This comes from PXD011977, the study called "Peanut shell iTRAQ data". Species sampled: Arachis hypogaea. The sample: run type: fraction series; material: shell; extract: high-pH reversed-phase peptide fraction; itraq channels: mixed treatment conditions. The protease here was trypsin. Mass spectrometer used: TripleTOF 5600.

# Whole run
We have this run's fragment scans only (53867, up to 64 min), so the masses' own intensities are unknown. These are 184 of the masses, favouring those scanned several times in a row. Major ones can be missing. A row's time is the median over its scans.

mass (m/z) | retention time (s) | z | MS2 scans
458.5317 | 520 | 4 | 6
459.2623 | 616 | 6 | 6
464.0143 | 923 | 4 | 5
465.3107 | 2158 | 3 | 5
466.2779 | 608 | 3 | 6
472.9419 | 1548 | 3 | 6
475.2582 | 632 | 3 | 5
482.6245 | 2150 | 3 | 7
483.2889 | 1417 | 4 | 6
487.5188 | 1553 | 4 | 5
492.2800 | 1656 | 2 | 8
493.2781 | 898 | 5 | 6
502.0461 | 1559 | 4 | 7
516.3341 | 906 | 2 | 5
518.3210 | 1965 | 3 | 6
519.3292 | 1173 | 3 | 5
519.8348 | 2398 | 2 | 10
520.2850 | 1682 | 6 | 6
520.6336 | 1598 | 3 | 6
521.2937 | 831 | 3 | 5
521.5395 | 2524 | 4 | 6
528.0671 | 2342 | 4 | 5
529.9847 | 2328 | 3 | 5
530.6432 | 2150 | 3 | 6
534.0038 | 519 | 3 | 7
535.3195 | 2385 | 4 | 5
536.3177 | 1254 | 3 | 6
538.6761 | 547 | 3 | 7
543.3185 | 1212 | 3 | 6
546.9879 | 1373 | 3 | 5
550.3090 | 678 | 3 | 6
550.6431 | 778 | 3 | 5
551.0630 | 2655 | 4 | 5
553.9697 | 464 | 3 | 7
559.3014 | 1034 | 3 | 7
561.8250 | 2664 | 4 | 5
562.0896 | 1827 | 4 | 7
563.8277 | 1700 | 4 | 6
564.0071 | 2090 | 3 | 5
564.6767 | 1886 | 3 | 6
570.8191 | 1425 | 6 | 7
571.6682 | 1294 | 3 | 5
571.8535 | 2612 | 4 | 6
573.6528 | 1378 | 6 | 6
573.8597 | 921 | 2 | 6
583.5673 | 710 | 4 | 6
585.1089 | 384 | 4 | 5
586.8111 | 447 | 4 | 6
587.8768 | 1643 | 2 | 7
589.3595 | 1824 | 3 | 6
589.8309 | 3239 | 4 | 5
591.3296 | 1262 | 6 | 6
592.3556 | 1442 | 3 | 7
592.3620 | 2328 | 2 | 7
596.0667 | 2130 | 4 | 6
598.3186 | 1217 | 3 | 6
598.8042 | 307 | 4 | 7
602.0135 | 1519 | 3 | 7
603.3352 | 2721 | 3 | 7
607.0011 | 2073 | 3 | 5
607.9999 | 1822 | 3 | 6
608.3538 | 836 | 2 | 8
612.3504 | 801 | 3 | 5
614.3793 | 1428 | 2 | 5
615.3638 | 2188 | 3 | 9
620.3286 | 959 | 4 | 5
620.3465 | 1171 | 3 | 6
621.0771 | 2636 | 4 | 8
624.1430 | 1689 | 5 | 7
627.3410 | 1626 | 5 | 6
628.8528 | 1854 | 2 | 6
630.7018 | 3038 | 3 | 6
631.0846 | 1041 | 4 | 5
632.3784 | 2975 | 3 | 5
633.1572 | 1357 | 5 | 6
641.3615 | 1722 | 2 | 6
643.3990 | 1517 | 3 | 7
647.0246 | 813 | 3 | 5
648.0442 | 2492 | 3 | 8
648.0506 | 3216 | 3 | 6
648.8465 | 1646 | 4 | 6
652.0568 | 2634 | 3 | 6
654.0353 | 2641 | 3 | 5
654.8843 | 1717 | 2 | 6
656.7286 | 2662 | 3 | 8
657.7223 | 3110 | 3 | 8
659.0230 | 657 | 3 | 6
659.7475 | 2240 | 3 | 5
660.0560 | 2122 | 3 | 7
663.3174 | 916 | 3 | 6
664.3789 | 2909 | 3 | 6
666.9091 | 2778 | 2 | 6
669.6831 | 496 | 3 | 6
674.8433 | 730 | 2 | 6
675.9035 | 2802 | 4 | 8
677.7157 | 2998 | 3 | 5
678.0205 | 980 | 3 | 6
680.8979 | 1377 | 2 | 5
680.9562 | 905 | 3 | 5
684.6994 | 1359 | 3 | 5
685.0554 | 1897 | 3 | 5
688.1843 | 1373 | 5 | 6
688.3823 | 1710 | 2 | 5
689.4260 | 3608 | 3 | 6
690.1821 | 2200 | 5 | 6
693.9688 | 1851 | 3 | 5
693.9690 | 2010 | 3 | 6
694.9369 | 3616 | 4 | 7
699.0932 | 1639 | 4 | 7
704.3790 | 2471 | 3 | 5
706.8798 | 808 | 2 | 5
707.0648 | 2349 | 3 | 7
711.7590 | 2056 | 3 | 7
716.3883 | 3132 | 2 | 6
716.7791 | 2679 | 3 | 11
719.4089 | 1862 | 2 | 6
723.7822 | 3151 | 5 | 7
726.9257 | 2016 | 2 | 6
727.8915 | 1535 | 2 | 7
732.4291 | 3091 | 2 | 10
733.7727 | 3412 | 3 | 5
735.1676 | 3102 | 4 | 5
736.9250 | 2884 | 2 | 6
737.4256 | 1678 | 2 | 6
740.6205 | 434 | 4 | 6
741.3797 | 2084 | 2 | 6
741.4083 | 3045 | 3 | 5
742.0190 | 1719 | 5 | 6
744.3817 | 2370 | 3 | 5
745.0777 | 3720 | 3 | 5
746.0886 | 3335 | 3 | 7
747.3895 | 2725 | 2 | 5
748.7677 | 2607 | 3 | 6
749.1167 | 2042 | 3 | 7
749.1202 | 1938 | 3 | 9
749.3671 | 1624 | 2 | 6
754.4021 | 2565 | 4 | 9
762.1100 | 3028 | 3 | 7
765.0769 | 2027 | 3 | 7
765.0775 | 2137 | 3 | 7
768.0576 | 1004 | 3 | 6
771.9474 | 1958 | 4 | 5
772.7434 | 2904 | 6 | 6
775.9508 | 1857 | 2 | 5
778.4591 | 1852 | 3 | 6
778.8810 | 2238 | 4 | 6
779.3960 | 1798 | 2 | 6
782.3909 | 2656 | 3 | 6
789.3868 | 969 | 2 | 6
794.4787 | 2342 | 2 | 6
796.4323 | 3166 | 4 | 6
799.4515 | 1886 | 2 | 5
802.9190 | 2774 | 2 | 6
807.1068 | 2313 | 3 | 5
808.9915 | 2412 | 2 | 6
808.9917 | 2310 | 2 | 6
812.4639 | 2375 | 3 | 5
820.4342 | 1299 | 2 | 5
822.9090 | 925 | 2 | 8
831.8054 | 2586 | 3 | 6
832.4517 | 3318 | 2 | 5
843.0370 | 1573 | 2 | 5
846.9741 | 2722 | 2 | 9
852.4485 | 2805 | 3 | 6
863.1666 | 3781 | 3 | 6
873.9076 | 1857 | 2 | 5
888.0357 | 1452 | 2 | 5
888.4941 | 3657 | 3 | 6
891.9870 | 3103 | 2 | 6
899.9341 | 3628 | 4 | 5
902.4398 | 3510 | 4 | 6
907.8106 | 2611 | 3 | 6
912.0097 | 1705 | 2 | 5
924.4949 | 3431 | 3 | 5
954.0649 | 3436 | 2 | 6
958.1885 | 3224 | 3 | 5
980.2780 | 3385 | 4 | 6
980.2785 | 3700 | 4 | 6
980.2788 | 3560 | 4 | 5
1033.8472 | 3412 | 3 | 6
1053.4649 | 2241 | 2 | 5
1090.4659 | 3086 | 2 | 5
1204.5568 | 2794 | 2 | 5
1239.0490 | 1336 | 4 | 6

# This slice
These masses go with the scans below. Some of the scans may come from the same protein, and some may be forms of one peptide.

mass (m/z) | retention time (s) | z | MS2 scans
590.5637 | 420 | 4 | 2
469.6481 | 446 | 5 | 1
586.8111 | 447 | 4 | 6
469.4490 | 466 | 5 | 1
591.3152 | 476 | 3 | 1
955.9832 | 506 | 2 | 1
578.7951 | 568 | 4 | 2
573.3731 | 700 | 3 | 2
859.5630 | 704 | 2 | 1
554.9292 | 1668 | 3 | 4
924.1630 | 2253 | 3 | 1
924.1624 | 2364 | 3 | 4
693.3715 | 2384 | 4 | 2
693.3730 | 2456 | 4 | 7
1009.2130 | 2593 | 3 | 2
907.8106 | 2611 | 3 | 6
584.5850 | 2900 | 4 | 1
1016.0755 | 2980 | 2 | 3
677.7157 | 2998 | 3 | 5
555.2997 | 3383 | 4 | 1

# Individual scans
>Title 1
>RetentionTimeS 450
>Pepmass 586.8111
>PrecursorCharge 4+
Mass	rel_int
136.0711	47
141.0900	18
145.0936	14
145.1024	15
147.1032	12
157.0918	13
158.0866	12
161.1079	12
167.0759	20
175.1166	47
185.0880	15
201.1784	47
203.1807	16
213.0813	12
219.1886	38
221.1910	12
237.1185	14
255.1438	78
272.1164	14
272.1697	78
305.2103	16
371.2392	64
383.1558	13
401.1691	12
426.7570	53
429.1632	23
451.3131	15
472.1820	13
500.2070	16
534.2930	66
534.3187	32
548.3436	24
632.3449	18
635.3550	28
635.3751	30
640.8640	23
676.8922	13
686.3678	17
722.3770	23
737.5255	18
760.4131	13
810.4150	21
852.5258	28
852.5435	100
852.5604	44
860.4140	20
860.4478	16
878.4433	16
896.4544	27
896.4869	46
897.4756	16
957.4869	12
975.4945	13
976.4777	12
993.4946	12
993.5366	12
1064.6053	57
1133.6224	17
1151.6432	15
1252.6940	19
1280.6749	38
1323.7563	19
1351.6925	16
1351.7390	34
Potential peptides:
  [iTRAQ8plex]-K[iTRAQ8plex]DPN[Deamidated]SEAPSSSTYVPR | 95%
Protein: Lipoxygenase (DS421_19g647410, A0A6B9V5K7)
Peak identities: y1 = 175.1166 | y2-NH3 = 255.1438 | y2 = 272.1697 | whole tag = 305.2103 | y3 = 371.2392 | y4 = 534.2930 | b6-NH3++ = 632.3449 | y5 = 635.3550 | y6 = 722.3770 | b1 = 737.5255 | b2 = 852.5435 | y8-H2O = 878.4433 | y8 = 896.4544 | y9-H2O = 975.4945 | y9-NH3 = 976.4777 | y9 = 993.4946 | b4 = 1064.6053 | b5-H2O = 1133.6224 | b5 = 1151.6432 | a6 = 1252.6940 | b6 = 1280.6749 | b7 = 1351.7390

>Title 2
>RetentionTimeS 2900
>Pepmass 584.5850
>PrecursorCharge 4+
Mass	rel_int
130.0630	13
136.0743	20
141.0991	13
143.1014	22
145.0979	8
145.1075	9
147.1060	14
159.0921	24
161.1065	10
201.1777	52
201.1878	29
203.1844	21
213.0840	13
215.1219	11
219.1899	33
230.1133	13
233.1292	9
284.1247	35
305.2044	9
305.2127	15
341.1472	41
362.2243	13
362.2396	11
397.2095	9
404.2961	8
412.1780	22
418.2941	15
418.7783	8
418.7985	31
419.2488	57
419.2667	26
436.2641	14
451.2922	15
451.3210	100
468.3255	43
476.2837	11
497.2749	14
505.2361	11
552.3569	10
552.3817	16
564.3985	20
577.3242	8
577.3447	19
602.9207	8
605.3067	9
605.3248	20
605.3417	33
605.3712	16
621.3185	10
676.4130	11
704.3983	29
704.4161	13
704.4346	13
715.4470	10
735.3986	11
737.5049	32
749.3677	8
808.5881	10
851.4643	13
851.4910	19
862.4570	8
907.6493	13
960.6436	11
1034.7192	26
Potential peptides:
  [iTRAQ8plex]-NWVFPDQALPADLIK[iTRAQ8plex] | 90%
Protein: Lipoxygenase (DS421_19g647410, A0A6B9V5K7)
Peak identities: immonium W = 159.0921 | PAD internal = 284.1247 | whole tag = 305.2127 | PDQA internal = 412.1780 | b1 = 419.2488 | y1 = 451.3210 | y2 = 564.3985 | a2 = 577.3447 | b2 = 605.3417 | a3 = 676.4130 | b3 = 704.3983 | b4 = 851.4643

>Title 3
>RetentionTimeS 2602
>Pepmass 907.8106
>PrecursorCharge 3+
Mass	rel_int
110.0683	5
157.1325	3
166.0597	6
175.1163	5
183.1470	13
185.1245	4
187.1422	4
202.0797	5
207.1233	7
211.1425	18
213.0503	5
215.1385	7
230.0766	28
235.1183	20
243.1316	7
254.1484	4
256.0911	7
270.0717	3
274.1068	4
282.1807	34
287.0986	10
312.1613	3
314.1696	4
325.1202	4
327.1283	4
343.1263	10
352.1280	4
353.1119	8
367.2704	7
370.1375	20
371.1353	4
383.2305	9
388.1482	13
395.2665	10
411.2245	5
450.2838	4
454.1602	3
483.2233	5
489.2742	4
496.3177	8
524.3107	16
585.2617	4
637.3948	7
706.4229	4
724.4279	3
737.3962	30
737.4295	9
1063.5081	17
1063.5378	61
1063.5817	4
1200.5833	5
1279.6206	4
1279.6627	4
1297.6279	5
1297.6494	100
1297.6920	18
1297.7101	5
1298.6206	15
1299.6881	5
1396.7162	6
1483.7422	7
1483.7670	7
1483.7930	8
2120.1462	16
Potential peptides:
  NDGTLTPLAIELSVPHPGGDTFGAVSR | 90%
Protein: Lipoxygenase (DS421_19g647410, A0A6B9V5K7)
Peak identities: y1 = 175.1163 | a2 = 202.0797 | b2-NH3 = 213.0503 | b2 = 230.0766 | b3-NH3 = 270.0717 | PLA internal = 282.1807 | b3 = 287.0986 | AIE internal = 314.1696 | PGGD internal = 327.1283 | b4-H2O = 370.1375 | TPLA internal = 383.2305 | b4 = 388.1482 | PLAI internal = 395.2665 | b5-H2O = 483.2233 | y5 = 489.2742 | PLAIE internal = 524.3107 | b6-NH3 = 585.2617 | PLAIEL internal = 637.3948 | y7 = 737.3962 | y11 = 1063.5081 | y12 = 1200.5833 | y13-H2O = 1279.6206 | y13 = 1297.6279 | y14 = 1396.7162 | y15 = 1483.7422 | y21 = 2120.1462

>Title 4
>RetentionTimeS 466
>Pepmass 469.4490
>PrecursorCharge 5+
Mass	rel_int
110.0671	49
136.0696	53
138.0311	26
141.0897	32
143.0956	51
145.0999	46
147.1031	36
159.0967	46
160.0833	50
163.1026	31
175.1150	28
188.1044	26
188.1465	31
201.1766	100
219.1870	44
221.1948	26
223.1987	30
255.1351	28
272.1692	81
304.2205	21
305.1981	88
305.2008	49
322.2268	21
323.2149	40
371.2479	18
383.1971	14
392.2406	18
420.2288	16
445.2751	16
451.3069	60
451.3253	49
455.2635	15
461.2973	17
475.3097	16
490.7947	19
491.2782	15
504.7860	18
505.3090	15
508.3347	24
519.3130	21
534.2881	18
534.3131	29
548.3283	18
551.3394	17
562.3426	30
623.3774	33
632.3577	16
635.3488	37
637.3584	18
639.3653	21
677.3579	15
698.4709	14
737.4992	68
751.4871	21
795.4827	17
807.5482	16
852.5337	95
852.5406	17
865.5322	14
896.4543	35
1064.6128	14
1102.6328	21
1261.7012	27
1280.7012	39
Compared with scan 1, the neutral mass is about 1.01 Da lighter. Shared peaks include that scan's b2, y2, y5 and y8.
Potential peptides:
  [iTRAQ8plex]-K[iTRAQ8plex]DPNSEAPSSSTYVPR | 90%
Protein: Lipoxygenase (DS421_19g647410, A0A6B9V5K7)
Peak identities: y2 = 272.1692 | y4 = 534.3131 | y5 = 635.3488 | b1 = 737.4992 | b2 = 852.5406 | y8 = 896.4543 | b6-H2O = 1261.7012

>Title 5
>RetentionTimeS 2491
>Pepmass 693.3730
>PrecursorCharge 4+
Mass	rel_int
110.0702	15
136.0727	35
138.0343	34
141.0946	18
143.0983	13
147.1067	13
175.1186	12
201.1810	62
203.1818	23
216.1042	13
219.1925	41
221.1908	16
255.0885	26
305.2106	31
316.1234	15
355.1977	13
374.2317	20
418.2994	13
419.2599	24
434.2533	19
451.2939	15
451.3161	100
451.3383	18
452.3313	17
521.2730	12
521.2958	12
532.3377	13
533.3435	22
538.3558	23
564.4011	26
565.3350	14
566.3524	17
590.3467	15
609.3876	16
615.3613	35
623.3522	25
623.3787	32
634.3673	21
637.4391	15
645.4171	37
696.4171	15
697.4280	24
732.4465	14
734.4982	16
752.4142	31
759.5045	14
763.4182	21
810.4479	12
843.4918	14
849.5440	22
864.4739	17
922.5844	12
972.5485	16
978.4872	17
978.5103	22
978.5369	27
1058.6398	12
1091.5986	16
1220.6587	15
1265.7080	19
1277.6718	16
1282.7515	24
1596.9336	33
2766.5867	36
Potential peptides:
  [iTRAQ8plex]-ESLETNLEGLTVDEAIEGN[Deamidated]K[iTRAQ8plex] | 70%
  [iTRAQ8plex]-ESLETNLEGLTVDEALEGN[Deamidated]K[iTRAQ8plex] | 30%
Mass alone cannot separate the I and L versions.
Protein: Lipoxygenase (DS421_19g647410, A0A6B9V5K7)
Peak identities (first sequence): b1 = 434.2533 | y1 = 451.3161 | b2 = 521.2958 | y2 = 566.3524 | y3 = 623.3787 | b3 = 634.3673 | y4 = 752.4142 | b4 = 763.4182 | b5 = 864.4739 | b6 = 978.5103 | b7 = 1091.5986 | b8 = 1220.6587 | b9 = 1277.6718

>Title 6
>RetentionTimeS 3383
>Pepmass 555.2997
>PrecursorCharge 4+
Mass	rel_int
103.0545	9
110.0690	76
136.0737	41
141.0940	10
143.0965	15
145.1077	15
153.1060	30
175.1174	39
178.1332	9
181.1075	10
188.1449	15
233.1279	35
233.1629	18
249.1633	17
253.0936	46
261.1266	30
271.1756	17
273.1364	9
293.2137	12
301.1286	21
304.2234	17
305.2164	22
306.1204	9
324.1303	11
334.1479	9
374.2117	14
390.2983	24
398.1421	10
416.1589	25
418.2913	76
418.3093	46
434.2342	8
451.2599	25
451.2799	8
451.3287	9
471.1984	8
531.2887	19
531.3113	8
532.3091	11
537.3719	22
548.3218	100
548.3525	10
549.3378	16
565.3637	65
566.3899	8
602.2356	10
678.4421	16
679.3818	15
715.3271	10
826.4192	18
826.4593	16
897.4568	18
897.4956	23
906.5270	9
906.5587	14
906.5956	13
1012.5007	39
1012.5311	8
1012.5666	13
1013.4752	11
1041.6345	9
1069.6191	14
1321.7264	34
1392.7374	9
Potential peptides:
  [iTRAQ8plex]-LFILDYHDAFMPYLR | 99%
Protein: Lipoxygenase (DS421_19g647410, A0A6B9V5K7)
Peak identities: immonium H = 110.0690 | immonium Y = 136.0737 | y1 = 175.1174 | HD internal = 253.0936 | y2-NH3 = 271.1756 | YH internal = 301.1286 | HDA internal = 324.1303 | a1 = 390.2983 | b1 = 418.2913 | y3-NH3 = 434.2342 | y3 = 451.2599 | HDAF internal = 471.1984 | y4-NH3 = 531.2887 | a2 = 537.3719 | y4 = 548.3218 | b2 = 565.3637 | b3 = 678.4421 | y6 = 826.4192 | y7 = 897.4568 | b5 = 906.5587 | y8 = 1012.5007 | b6 = 1069.6191 | b8 = 1321.7264 | b9 = 1392.7374

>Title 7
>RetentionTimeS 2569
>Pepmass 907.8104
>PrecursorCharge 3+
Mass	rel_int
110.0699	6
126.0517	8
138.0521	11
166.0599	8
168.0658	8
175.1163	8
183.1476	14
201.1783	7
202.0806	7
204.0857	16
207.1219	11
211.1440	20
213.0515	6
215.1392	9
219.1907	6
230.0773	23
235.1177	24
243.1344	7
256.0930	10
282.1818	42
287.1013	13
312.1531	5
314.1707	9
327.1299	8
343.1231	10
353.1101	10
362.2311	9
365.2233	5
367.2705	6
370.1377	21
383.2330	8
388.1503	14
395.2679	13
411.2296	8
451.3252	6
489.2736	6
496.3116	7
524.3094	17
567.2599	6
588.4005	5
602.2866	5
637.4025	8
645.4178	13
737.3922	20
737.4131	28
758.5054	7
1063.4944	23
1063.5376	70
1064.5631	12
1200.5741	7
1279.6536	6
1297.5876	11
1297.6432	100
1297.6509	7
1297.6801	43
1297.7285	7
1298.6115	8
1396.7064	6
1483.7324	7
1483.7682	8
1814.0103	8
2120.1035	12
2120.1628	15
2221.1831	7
The same precursor as scan 3. Shared peaks include that scan's y1, y5, y7, y12, y13, y14, y15 and y21.
Potential peptides:
  NDGTLTPLAIELSVPHPGGDTFGAVSR | 99%
Protein: Lipoxygenase (DS421_19g647410, A0A6B9V5K7)
Peak identities: immonium H = 110.0699 | y1 = 175.1163 | a2 = 202.0806 | b2-NH3 = 213.0515 | b2 = 230.0773 | PLA internal = 282.1818 | b3 = 287.1013 | AIE internal = 314.1707 | PGGD internal = 327.1299 | b4-H2O = 370.1377 | TPLA internal = 383.2330 | b4 = 388.1503 | PLAI internal = 395.2679 | y5 = 489.2736 | PLAIE internal = 524.3094 | b6 = 602.2866 | y7 = 737.3922 | y11 = 1063.5376 | y12 = 1200.5741 | y13 = 1297.6432 | y14 = 1396.7064 | y15 = 1483.7324 | y21 = 2120.1035 | y22 = 2221.1831

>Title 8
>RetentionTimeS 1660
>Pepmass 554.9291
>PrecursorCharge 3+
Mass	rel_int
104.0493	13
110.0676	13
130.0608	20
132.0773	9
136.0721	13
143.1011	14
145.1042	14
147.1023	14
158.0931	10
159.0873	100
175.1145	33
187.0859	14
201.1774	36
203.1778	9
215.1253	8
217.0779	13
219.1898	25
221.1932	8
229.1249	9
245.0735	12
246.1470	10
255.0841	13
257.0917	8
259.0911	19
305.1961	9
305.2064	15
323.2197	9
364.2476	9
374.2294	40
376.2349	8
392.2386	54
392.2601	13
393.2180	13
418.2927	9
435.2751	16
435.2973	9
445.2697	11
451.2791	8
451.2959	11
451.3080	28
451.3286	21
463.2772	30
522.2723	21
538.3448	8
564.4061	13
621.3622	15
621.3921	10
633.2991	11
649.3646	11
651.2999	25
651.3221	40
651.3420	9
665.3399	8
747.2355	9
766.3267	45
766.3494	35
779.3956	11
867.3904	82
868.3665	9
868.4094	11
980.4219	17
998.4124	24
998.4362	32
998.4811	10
Potential peptides:
  [iTRAQ8plex]-SAWM[Oxidation]TDEEFAR | 85%
  [iTRAQ8plex]-SAW[Oxidation]MTDEEFAR | 10%
Positional isomers that this scan does not fully resolve.
Protein: Lipoxygenase (DS421_19g647410, A0A6B9V5K7)
Peak identities (first sequence): immonium M = 104.0493 | y1-NH3 = 158.0931 | immonium W = 159.0873 | y1 = 175.1145 | y2-NH3 = 229.1249 | whole tag = 305.2064 | a1 = 364.2476 | b1 = 392.2386 | y3 = 393.2180 | a2 = 435.2751 | b2-H2O = 445.2697 | b2 = 463.2772 | y4 = 522.2723 | a3 = 621.3622 | y5-H2O = 633.2991 | b3 = 649.3646 | y5 = 651.2999 | y6 = 766.3267 | y7 = 867.3904

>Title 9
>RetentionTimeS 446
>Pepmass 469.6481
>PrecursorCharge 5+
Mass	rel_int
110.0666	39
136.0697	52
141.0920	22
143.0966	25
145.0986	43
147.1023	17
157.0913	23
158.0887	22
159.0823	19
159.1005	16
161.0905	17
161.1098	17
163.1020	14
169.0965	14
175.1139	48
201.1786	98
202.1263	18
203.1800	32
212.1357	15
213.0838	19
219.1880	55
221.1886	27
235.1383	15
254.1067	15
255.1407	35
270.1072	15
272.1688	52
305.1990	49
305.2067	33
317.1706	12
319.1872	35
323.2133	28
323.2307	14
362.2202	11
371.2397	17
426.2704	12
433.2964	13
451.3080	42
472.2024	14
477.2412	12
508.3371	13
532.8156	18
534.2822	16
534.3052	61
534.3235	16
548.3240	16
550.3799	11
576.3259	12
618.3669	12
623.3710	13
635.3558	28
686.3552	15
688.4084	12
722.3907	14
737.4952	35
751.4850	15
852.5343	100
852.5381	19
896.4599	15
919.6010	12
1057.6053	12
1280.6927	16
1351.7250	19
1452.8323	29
Same neutral mass as scan 1, at another charge and at about the same time. The peaks in common include that scan's b6, b7, y2, y3, y4, y5, y6 and y8.
Potential peptides:
  [iTRAQ8plex]-K[iTRAQ8plex]DPN[Deamidated]SEAPSSSTYVPR | 95%
Protein: Lipoxygenase (DS421_19g647410, A0A6B9V5K7)
Peak identities: y2-NH3 = 255.1407 | y2 = 272.1688 | y3 = 371.2397 | b4++ = 532.8156 | y4 = 534.3052 | b5++ = 576.3259 | y5 = 635.3558 | y6 = 722.3907 | b2 = 852.5381 | y8 = 896.4599 | b6 = 1280.6927 | b7 = 1351.7250

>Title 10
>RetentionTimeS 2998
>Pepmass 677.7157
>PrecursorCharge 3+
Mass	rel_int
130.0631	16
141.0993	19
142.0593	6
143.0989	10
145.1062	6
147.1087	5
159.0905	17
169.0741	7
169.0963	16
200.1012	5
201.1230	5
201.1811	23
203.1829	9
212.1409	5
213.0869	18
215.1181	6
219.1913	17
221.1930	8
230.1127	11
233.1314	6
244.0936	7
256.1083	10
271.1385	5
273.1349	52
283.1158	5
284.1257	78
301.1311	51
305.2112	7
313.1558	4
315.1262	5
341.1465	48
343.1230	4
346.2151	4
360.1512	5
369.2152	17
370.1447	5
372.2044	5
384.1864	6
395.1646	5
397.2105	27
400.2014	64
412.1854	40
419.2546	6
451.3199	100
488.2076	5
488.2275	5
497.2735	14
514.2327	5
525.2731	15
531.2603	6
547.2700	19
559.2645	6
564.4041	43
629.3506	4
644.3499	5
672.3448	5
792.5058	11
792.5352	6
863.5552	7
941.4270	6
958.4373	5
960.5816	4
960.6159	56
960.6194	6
Compared with scan 2, the neutral mass is about 304.19 Da lighter. Recurring here: that scan's y1 and y2. Moved by the same mass: scan 2's b4 to 547.2700.
Potential peptides:
  NWVFPDQALPADLIK[iTRAQ8plex] | 99%
Protein: Lipoxygenase (DS421_19g647410, A0A6B9V5K7)
Peak identities: immonium W = 159.0905 | PA internal = 169.0963 | PD internal = 213.0869 | DQ internal = 244.0936 | a2 = 273.1349 | b2-H2O = 283.1158 | PAD internal = 284.1257 | b2 = 301.1311 | PDQ internal = 341.1465 | a3 = 372.2044 | LPAD internal = 397.2105 | b3 = 400.2014 | PDQA internal = 412.1854 | y1 = 451.3199 | PDQAL internal = 525.2731 | b4 = 547.2700 | y2 = 564.4041 | y5 = 863.5552 | b8-NH3 = 941.4270 | b8 = 958.4373 | y6 = 960.6159

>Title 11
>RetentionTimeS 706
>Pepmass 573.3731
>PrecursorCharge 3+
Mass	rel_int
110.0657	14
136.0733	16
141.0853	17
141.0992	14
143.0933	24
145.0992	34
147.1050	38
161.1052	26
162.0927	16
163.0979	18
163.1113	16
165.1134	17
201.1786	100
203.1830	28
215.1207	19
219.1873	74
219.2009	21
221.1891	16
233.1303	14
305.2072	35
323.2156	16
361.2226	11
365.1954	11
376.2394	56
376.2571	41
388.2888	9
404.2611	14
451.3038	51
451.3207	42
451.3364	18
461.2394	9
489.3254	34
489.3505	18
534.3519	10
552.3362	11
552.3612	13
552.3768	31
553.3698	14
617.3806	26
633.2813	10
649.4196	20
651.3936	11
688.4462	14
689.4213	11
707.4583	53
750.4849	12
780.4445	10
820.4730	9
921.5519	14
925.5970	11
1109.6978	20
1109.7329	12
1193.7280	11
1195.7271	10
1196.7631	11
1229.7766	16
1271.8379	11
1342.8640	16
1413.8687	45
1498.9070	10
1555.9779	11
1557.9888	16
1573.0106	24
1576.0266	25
Potential peptides:
  [iTRAQ8plex]-AIQAFK[iTRAQ8plex]K[iTRAQ8plex] | 85%
Protein: Lipoxygenase (DS421_19g647410, A0A6B9V5K7)
Peak identities: b1 = 376.2571 | y1 = 451.3207 | b2 = 489.3254 | b3 = 617.3806 | y5 = 1229.7766 | y6 = 1342.8640

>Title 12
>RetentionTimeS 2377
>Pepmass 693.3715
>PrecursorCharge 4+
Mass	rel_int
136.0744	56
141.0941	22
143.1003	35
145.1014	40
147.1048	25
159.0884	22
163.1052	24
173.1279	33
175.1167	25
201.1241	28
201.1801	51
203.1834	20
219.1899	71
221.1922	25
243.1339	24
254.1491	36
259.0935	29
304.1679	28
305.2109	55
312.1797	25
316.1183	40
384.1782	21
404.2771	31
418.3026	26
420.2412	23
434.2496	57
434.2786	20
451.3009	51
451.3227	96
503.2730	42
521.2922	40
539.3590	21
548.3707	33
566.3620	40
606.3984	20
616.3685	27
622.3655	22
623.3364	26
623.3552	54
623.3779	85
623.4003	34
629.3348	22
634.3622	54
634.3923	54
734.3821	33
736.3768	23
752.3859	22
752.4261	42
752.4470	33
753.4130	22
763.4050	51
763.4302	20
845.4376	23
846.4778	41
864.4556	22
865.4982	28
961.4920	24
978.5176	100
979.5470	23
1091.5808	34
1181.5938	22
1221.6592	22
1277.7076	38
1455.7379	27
Potential peptides:
  [iTRAQ8plex]-ESLETNLEGLTVDEAIEGN[Deamidated]K[iTRAQ8plex] | 70%
  [iTRAQ8plex]-ESLETNLEGLTVDEALEGN[Deamidated]K[iTRAQ8plex] | 30%
Mass alone cannot separate the I and L versions.
Protein: Lipoxygenase (DS421_19g647410, A0A6B9V5K7)
Peak identities (first sequence): whole tag = 305.2109 | y3++ = 312.1797 | b1 = 434.2496 | y1 = 451.3227 | b2-H2O = 503.2730 | b2 = 521.2922 | b3-H2O = 616.3685 | y3 = 623.3552 | b3 = 634.3622 | y4-H2O = 734.3821 | b4 = 763.4050 | b5 = 864.4556 | y5 = 865.4982 | b6-NH3 = 961.4920 | b6 = 978.5176 | b7 = 1091.5808

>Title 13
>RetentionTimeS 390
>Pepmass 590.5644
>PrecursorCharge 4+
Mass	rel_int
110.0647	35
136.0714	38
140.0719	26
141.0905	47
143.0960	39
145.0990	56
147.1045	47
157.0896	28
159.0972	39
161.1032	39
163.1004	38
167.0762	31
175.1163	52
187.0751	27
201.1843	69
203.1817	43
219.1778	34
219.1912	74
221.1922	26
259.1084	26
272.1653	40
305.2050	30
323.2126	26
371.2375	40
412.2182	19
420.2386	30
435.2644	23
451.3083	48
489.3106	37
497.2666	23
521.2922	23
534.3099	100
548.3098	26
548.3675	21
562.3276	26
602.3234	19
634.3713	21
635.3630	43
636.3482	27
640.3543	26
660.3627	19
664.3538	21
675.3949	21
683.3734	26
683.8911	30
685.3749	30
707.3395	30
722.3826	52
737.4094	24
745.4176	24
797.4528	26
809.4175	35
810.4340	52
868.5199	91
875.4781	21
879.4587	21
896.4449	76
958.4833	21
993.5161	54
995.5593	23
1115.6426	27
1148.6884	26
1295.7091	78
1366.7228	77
Against scan 4, this peptide measures about 16.02 Da heavier. Shared peaks include scan 4's y4, y5 and y8.
Potential peptides:
  [iTRAQ8plex]-K[iTRAQ8plex]DP[Oxidation]NSEAPSSSTYVPR | 60%
  [iTRAQ8plex]-K[iTRAQ8plex]DPNSEAP[Oxidation]SSSTYVPR | 5%
Positional isomers that this scan does not fully resolve.
Protein: Lipoxygenase (DS421_19g647410, A0A6B9V5K7), if the peptide is right
Peak identities (first sequence): y1 = 175.1163 | y3 = 371.2375 | y4 = 534.3099 | y5 = 635.3630 | y6 = 722.3826 | y7 = 809.4175 | b10-H2O++ = 810.4340 | y8 = 896.4449 | y9 = 993.5161 | b6 = 1295.7091 | b7 = 1366.7228

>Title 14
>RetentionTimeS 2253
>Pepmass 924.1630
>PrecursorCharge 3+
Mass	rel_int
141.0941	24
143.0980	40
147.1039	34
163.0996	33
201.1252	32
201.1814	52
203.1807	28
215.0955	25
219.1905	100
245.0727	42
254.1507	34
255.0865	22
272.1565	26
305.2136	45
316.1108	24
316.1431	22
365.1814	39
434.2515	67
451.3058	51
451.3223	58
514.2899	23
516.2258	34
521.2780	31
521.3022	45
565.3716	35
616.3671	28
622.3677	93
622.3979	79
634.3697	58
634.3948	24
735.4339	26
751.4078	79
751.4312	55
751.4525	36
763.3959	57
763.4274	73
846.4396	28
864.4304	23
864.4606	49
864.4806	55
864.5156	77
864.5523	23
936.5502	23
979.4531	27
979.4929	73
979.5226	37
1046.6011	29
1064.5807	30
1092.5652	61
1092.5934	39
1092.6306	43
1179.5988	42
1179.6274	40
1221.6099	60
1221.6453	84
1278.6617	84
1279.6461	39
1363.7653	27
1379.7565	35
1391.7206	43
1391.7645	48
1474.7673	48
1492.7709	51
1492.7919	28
Potential peptides:
  [iTRAQ8plex]-ESLETN[Deamidated]LEGLTVDEAIEGNK[iTRAQ8plex] | 70%
  [iTRAQ8plex]-ESLETN[Deamidated]LEGLTVDEALEGNK[iTRAQ8plex] | 30%
Mass alone cannot separate the I and L versions.
Protein: Lipoxygenase (DS421_19g647410, A0A6B9V5K7)
Peak identities (first sequence): whole tag = 305.2136 | b1 = 434.2515 | y1 = 451.3223 | b2 = 521.2780 | y2 = 565.3716 | b3-H2O = 616.3671 | b3 = 634.3697 | y4 = 751.4312 | b4 = 763.4274 | b5-H2O = 846.4396 | b5 = 864.4606 | y5 = 864.5156 | b6 = 979.4929 | y7 = 1064.5807 | b7 = 1092.5652 | y8 = 1179.6274 | b8 = 1221.6099 | b9 = 1278.6617 | y10 = 1379.7565 | b10 = 1391.7206 | b11-H2O = 1474.7673 | b11 = 1492.7709 | y11 = 1492.7919

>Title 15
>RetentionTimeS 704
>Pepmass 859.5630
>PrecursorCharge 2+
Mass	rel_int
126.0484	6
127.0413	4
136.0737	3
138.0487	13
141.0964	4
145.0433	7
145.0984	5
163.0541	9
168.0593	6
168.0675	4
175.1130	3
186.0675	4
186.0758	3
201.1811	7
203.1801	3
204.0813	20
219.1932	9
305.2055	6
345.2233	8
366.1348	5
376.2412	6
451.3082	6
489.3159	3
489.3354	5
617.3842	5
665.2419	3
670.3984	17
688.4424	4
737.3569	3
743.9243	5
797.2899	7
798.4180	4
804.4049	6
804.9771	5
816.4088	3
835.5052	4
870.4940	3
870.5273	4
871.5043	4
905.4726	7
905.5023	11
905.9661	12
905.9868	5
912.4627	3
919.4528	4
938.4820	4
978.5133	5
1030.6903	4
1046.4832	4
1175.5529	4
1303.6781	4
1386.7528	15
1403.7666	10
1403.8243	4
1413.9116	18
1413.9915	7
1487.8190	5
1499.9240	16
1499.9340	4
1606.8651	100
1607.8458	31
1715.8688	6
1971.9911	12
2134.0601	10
Potential peptides:
  [iTRAQ8plex]-AIQAFK[iTRAQ8plex]K[iTRAQ8plex] | 90%
Protein: Lipoxygenase (DS421_19g647410, A0A6B9V5K7)
Peak identities: b2 = 489.3354 | b3 = 617.3842 | b4 = 688.4424 | b5 = 835.5052 | y3 = 1030.6903

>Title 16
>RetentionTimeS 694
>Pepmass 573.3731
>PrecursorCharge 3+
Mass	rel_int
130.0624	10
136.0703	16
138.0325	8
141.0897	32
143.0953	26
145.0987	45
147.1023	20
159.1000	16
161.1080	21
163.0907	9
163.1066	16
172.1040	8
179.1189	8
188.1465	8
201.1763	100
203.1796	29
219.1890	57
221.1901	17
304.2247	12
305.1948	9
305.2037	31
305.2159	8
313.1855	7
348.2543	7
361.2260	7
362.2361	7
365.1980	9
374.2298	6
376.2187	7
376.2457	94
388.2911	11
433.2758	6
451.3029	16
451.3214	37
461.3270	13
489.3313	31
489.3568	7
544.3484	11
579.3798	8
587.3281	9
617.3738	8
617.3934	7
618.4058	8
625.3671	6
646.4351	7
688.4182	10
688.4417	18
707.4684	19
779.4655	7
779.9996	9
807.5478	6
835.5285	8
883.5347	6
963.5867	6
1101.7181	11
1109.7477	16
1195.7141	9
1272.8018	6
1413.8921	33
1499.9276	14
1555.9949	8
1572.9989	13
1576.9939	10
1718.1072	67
Same precursor as scan 11 and at about the same time. The peaks in common include that scan's b2, b3 and y1.
Potential peptides:
  [iTRAQ8plex]-AIQAFK[iTRAQ8plex]K[iTRAQ8plex] | 98%
Protein: Lipoxygenase (DS421_19g647410, A0A6B9V5K7)
Peak identities: a1 = 348.2543 | b1 = 376.2457 | y1 = 451.3214 | b2 = 489.3313 | b3 = 617.3934 | b4 = 688.4182 | y4 = 1101.7181 | precursor = 1718.1072

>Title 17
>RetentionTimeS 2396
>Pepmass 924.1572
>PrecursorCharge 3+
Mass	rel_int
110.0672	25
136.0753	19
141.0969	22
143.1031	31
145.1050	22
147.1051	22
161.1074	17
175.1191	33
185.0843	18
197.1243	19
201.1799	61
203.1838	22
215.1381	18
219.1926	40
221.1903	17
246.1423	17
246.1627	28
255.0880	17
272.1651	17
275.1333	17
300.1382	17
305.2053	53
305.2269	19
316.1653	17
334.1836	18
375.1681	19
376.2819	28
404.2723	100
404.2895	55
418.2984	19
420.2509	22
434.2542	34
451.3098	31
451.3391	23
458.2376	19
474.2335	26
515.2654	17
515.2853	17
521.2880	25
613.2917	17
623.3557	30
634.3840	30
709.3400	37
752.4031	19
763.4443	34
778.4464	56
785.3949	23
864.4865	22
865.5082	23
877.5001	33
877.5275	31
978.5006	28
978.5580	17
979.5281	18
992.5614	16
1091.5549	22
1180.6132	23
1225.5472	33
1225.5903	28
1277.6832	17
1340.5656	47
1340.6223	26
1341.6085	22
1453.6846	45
Potential peptides:
  [iTRAQ8plex]-VPGYGVITNIINGGLEC[Carbamidomethyl]GHGPDAR | 80%
Protein: chitinase (Ahy_A01g003887, A0A445EUL2), if the peptide is right
Peak identities: immonium Y = 136.0753 | y1 = 175.1191 | a1 = 376.2819 | y4 = 458.2376 | y5 = 515.2654 | y7 = 709.3400 | b5 = 778.4464 | b6 = 877.5001 | y12 = 1225.5472

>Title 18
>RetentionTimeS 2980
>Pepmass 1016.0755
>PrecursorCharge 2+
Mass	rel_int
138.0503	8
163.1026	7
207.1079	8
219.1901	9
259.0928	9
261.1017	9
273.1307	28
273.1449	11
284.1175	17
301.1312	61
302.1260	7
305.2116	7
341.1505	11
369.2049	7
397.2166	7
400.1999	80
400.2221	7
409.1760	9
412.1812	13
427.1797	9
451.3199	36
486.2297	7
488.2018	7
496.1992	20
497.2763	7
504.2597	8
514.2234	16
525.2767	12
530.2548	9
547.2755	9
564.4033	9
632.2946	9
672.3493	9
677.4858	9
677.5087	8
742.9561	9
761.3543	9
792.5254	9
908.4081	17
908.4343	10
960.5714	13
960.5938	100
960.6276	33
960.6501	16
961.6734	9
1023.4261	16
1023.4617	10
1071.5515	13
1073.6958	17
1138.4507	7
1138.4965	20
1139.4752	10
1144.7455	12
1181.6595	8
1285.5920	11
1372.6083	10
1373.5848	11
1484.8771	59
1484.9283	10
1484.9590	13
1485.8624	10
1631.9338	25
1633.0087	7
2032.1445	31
Same neutral mass as scan 10, at another charge and at about the same time. Shared peaks include scan 10's b2, b3, b4, y1, y2 and y6.
Potential peptides:
  NWVFPDQALPADLIK[iTRAQ8plex] | 99%
Protein: Lipoxygenase (DS421_19g647410, A0A6B9V5K7)
Peak identities: a2 = 273.1307 | b2 = 301.1312 | whole tag = 305.2116 | b3 = 400.1999 | y1 = 451.3199 | b4 = 547.2755 | y2 = 564.4033 | y3 = 677.4858 | y4 = 792.5254 | y6 = 960.5938 | b9 = 1071.5515 | y7 = 1073.6958 | y8 = 1144.7455 | y11 = 1484.8771 | y12 = 1631.9338

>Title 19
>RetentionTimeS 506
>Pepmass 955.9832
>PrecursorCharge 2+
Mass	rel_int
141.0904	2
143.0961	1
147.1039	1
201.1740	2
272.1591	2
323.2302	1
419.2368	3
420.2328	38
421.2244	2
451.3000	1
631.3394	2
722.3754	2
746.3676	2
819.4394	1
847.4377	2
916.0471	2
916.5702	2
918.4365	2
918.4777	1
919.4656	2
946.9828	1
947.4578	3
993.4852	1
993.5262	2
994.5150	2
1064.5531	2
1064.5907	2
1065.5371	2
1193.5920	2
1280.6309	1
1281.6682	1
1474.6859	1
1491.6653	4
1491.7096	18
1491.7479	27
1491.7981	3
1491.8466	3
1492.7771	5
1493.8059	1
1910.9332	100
Relative to scan 1, this peptide measures about 433.26 Da lighter. Recurring here: that scan's y6 and y9. Shifted by that mass: that scan's b4 to 631.3394 (b3 here).
Potential peptides:
  [iTRAQ8plex]-DPNSEAPSSSTYVPR | 90%
Protein: Lipoxygenase (DS421_19g647410, A0A6B9V5K7)
Peak identities: b1 = 420.2328 | b3 = 631.3394 | y6 = 722.3754 | y14++ = 746.3676 | b6 = 918.4365 | precursor-H2O++ = 946.9828 | precursor-NH3++ = 947.4578 | y9 = 993.4852 | y10 = 1064.5531 | y11 = 1193.5920 | y12 = 1280.6309 | y14-NH3 = 1474.6859 | y14 = 1491.7096

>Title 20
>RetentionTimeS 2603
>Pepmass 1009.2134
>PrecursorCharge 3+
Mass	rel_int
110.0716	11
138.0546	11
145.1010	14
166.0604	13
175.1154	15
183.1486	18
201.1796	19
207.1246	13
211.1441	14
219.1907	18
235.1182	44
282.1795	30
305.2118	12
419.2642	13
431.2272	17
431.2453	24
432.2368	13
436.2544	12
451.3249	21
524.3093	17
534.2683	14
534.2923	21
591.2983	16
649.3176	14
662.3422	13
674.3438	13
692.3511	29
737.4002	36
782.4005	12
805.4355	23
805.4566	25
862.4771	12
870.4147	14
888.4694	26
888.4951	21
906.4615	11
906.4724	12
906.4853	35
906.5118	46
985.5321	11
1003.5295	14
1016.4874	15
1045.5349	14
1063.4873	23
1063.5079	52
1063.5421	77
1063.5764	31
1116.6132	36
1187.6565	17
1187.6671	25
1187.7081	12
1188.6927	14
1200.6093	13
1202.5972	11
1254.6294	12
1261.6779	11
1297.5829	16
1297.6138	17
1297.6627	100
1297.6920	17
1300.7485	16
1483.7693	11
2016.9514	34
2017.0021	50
Relative to scan 3, this peptide measures about 304.21 Da heavier. Shared peaks include scan 3's y7, y11 and y13. Moved by the same mass: scan 3's b2 to 534.2923, b3 to 591.2983, b4 to 692.3511.
Potential peptides:
  [iTRAQ8plex]-NDGTLTPLAIELSVPHPGGDTFGAVSR | 99%
Protein: Lipoxygenase (DS421_19g647410, A0A6B9V5K7)
Peak identities: immonium H = 110.0716 | PLA internal = 282.1795 | whole tag = 305.2118 | PLAIE internal = 524.3093 | b2 = 534.2923 | b3 = 591.2983 | y13++ = 649.3176 | b4-H2O = 674.3438 | b4 = 692.3511 | y7 = 737.4002 | b5 = 805.4355 | b6-H2O = 888.4694 | b6 = 906.4853 | b7-H2O = 985.5321 | b7 = 1003.5295 | y11 = 1063.5079 | b8 = 1116.6132 | b9 = 1187.6565 | y13 = 1297.6138 | b23++ = 1297.6627 | b10 = 1300.7485

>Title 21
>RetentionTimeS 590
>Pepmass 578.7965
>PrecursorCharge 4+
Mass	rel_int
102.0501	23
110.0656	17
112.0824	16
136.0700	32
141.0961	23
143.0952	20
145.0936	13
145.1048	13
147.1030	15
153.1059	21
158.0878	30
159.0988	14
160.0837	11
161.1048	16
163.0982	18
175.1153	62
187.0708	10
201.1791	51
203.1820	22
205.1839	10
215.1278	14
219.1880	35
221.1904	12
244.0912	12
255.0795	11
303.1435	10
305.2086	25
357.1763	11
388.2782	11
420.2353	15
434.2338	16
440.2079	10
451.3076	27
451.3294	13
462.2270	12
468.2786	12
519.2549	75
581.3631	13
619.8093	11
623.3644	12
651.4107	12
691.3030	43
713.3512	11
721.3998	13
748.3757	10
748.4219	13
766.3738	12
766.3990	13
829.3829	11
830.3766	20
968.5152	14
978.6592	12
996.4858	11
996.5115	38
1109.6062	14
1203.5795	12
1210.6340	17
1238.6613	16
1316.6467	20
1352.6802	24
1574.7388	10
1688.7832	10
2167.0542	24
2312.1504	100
Potential peptides:
  [iTRAQ8plex]-YRNEELENLRGDGTGER | 99%
Protein: Lipoxygenase (DS421_19g647410, A0A6B9V5K7)
Peak identities: LEN internal = 357.1763 | b4++ = 434.2338 | y4 = 462.2270 | b1 = 468.2786 | y5 = 519.2549 | b7++ = 619.8093 | y7 = 691.3030 | b16+++ = 713.3512 | b3-NH3 = 721.3998 | y8-H2O = 829.3829 | y8-NH3 = 830.3766 | a5 = 968.5152 | b15-NH3++ = 996.4858 | b5 = 996.5115 | b6 = 1109.6062 | y11 = 1203.5795 | y12 = 1316.6467 | b8 = 1352.6802 | y14 = 1574.7388 | y15 = 1688.7832 | precursor = 2312.1504

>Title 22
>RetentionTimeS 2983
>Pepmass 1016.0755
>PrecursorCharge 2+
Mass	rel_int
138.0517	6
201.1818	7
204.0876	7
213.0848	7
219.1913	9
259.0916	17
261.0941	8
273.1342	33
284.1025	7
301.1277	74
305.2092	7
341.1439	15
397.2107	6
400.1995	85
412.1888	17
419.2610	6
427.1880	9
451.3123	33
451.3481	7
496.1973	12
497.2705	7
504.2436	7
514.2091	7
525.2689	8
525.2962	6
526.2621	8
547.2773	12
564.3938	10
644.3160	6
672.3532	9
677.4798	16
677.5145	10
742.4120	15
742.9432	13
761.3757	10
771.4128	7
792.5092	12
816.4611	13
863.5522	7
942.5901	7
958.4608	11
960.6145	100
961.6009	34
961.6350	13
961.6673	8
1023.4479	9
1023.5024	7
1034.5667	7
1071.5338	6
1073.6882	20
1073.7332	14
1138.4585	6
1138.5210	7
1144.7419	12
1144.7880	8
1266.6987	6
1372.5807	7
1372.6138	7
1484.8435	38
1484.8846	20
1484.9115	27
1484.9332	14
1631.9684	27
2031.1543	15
Same precursor as scan 18 and at about the same time. The peaks in common include that scan's b9, y1, y2, y3, y4, y6, y7 and y8.
Potential peptides:
  NWVFPDQALPADLIK[iTRAQ8plex] | 99%
Protein: Lipoxygenase (DS421_19g647410, A0A6B9V5K7)
Peak identities: a2 = 273.1342 | b2-NH3 = 284.1025 | b2 = 301.1277 | PDQ internal = 341.1439 | LPAD internal = 397.2107 | b3 = 400.1995 | y1 = 451.3123 | PDQAL internal = 525.2689 | b4 = 547.2773 | y2 = 564.3938 | b5 = 644.3160 | y3 = 677.4798 | y11++ = 742.9432 | y4 = 792.5092 | y12++ = 816.4611 | y5 = 863.5522 | y6-H2O = 942.5901 | b8 = 958.4608 | y6 = 960.6145 | b9 = 1071.5338 | y7 = 1073.6882 | y8 = 1144.7419 | y11 = 1484.8435

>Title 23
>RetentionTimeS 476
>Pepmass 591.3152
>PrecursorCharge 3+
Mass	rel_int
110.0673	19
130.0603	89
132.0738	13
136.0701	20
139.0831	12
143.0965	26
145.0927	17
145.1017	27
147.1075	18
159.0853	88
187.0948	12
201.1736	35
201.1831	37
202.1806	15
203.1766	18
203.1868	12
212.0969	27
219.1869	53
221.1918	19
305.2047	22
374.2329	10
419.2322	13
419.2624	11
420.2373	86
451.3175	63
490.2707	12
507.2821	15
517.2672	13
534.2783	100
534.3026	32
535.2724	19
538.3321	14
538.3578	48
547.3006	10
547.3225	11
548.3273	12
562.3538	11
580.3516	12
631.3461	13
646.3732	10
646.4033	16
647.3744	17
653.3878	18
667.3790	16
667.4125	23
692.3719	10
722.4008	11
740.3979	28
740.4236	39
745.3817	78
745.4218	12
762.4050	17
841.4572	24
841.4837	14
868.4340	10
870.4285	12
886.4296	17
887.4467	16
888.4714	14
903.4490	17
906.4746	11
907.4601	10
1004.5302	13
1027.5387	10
Potential peptides:
  [iTRAQ8plex]-DNPNWTSDSK[iTRAQ8plex] | 99%
Protein: Lipoxygenase (DS421_19g647410, A0A6B9V5K7)
Peak identities: b1 = 420.2373 | y1 = 451.3175 | b2 = 534.2783 | y2 = 538.3578 | b3 = 631.3461 | y3 = 653.3878 | y4-H2O = 722.4008 | y4 = 740.3979 | b4 = 745.3817 | y5 = 841.4572 | y6 = 1027.5387

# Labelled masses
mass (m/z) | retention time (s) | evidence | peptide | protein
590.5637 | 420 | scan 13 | [iTRAQ8plex]-K[iTRAQ8plex]DP[Oxidation]NSEAPSSSTYVPR (uncertain) | Lipoxygenase (A0A6B9V5K7), if the peptide is right
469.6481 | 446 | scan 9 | [iTRAQ8plex]-K[iTRAQ8plex]DPN[Deamidated]SEAPSSSTYVPR | Lipoxygenase (A0A6B9V5K7)
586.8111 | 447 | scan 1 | [iTRAQ8plex]-K[iTRAQ8plex]DPN[Deamidated]SEAPSSSTYVPR | Lipoxygenase (A0A6B9V5K7)
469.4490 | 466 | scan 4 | [iTRAQ8plex]-K[iTRAQ8plex]DPNSEAPSSSTYVPR | Lipoxygenase (A0A6B9V5K7)
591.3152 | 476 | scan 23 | [iTRAQ8plex]-DNPNWTSDSK[iTRAQ8plex] | Lipoxygenase (A0A6B9V5K7)
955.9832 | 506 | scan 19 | [iTRAQ8plex]-DPNSEAPSSSTYVPR | Lipoxygenase (A0A6B9V5K7)
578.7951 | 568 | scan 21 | [iTRAQ8plex]-YRNEELENLRGDGTGER | Lipoxygenase (A0A6B9V5K7)
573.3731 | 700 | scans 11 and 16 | [iTRAQ8plex]-AIQAFK[iTRAQ8plex]K[iTRAQ8plex] | Lipoxygenase (A0A6B9V5K7)
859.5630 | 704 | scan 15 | [iTRAQ8plex]-AIQAFK[iTRAQ8plex]K[iTRAQ8plex] | Lipoxygenase (A0A6B9V5K7)
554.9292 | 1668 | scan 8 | [iTRAQ8plex]-SAWM[Oxidation]TDEEFAR (site uncertain) | Lipoxygenase (A0A6B9V5K7)
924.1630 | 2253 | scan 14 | [iTRAQ8plex]-ESLETN[Deamidated]LEGLTVDEAIEGNK[iTRAQ8plex] (I or L uncertain) | Lipoxygenase (A0A6B9V5K7)
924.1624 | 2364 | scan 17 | [iTRAQ8plex]-VPGYGVITNIINGGLEC[Carbamidomethyl]GHGPDAR (uncertain) | chitinase (A0A445EUL2), if the peptide is right
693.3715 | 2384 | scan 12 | [iTRAQ8plex]-ESLETNLEGLTVDEAIEGN[Deamidated]K[iTRAQ8plex] (I or L uncertain) | Lipoxygenase (A0A6B9V5K7)
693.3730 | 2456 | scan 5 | [iTRAQ8plex]-ESLETNLEGLTVDEAIEGN[Deamidated]K[iTRAQ8plex] (I or L uncertain) | Lipoxygenase (A0A6B9V5K7)
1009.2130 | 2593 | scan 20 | [iTRAQ8plex]-NDGTLTPLAIELSVPHPGGDTFGAVSR | Lipoxygenase (A0A6B9V5K7)
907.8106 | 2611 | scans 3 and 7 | NDGTLTPLAIELSVPHPGGDTFGAVSR | Lipoxygenase (A0A6B9V5K7)
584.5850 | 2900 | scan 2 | [iTRAQ8plex]-NWVFPDQALPADLIK[iTRAQ8plex] | Lipoxygenase (A0A6B9V5K7)
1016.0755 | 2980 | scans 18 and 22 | NWVFPDQALPADLIK[iTRAQ8plex] | Lipoxygenase (A0A6B9V5K7)
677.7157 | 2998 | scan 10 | NWVFPDQALPADLIK[iTRAQ8plex] | Lipoxygenase (A0A6B9V5K7)
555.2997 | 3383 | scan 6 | [iTRAQ8plex]-LFILDYHDAFMPYLR | Lipoxygenase (A0A6B9V5K7)

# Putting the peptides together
- Scans 1, 2, 3, 4, 5, 6, 7, 8, 9, 10, 11, 12, 14, 15, 16, 18, 19, 20, 21, 22 and 23: 10 peptides of Lipoxygenase (DS421_19g647410, A0A6B9V5K7). These scans cover residues 191-207, 257-272, 365-375, 413-447, 468-494, 602-616 and 797-813 of its 867 residues. Scan 13 may belong here too.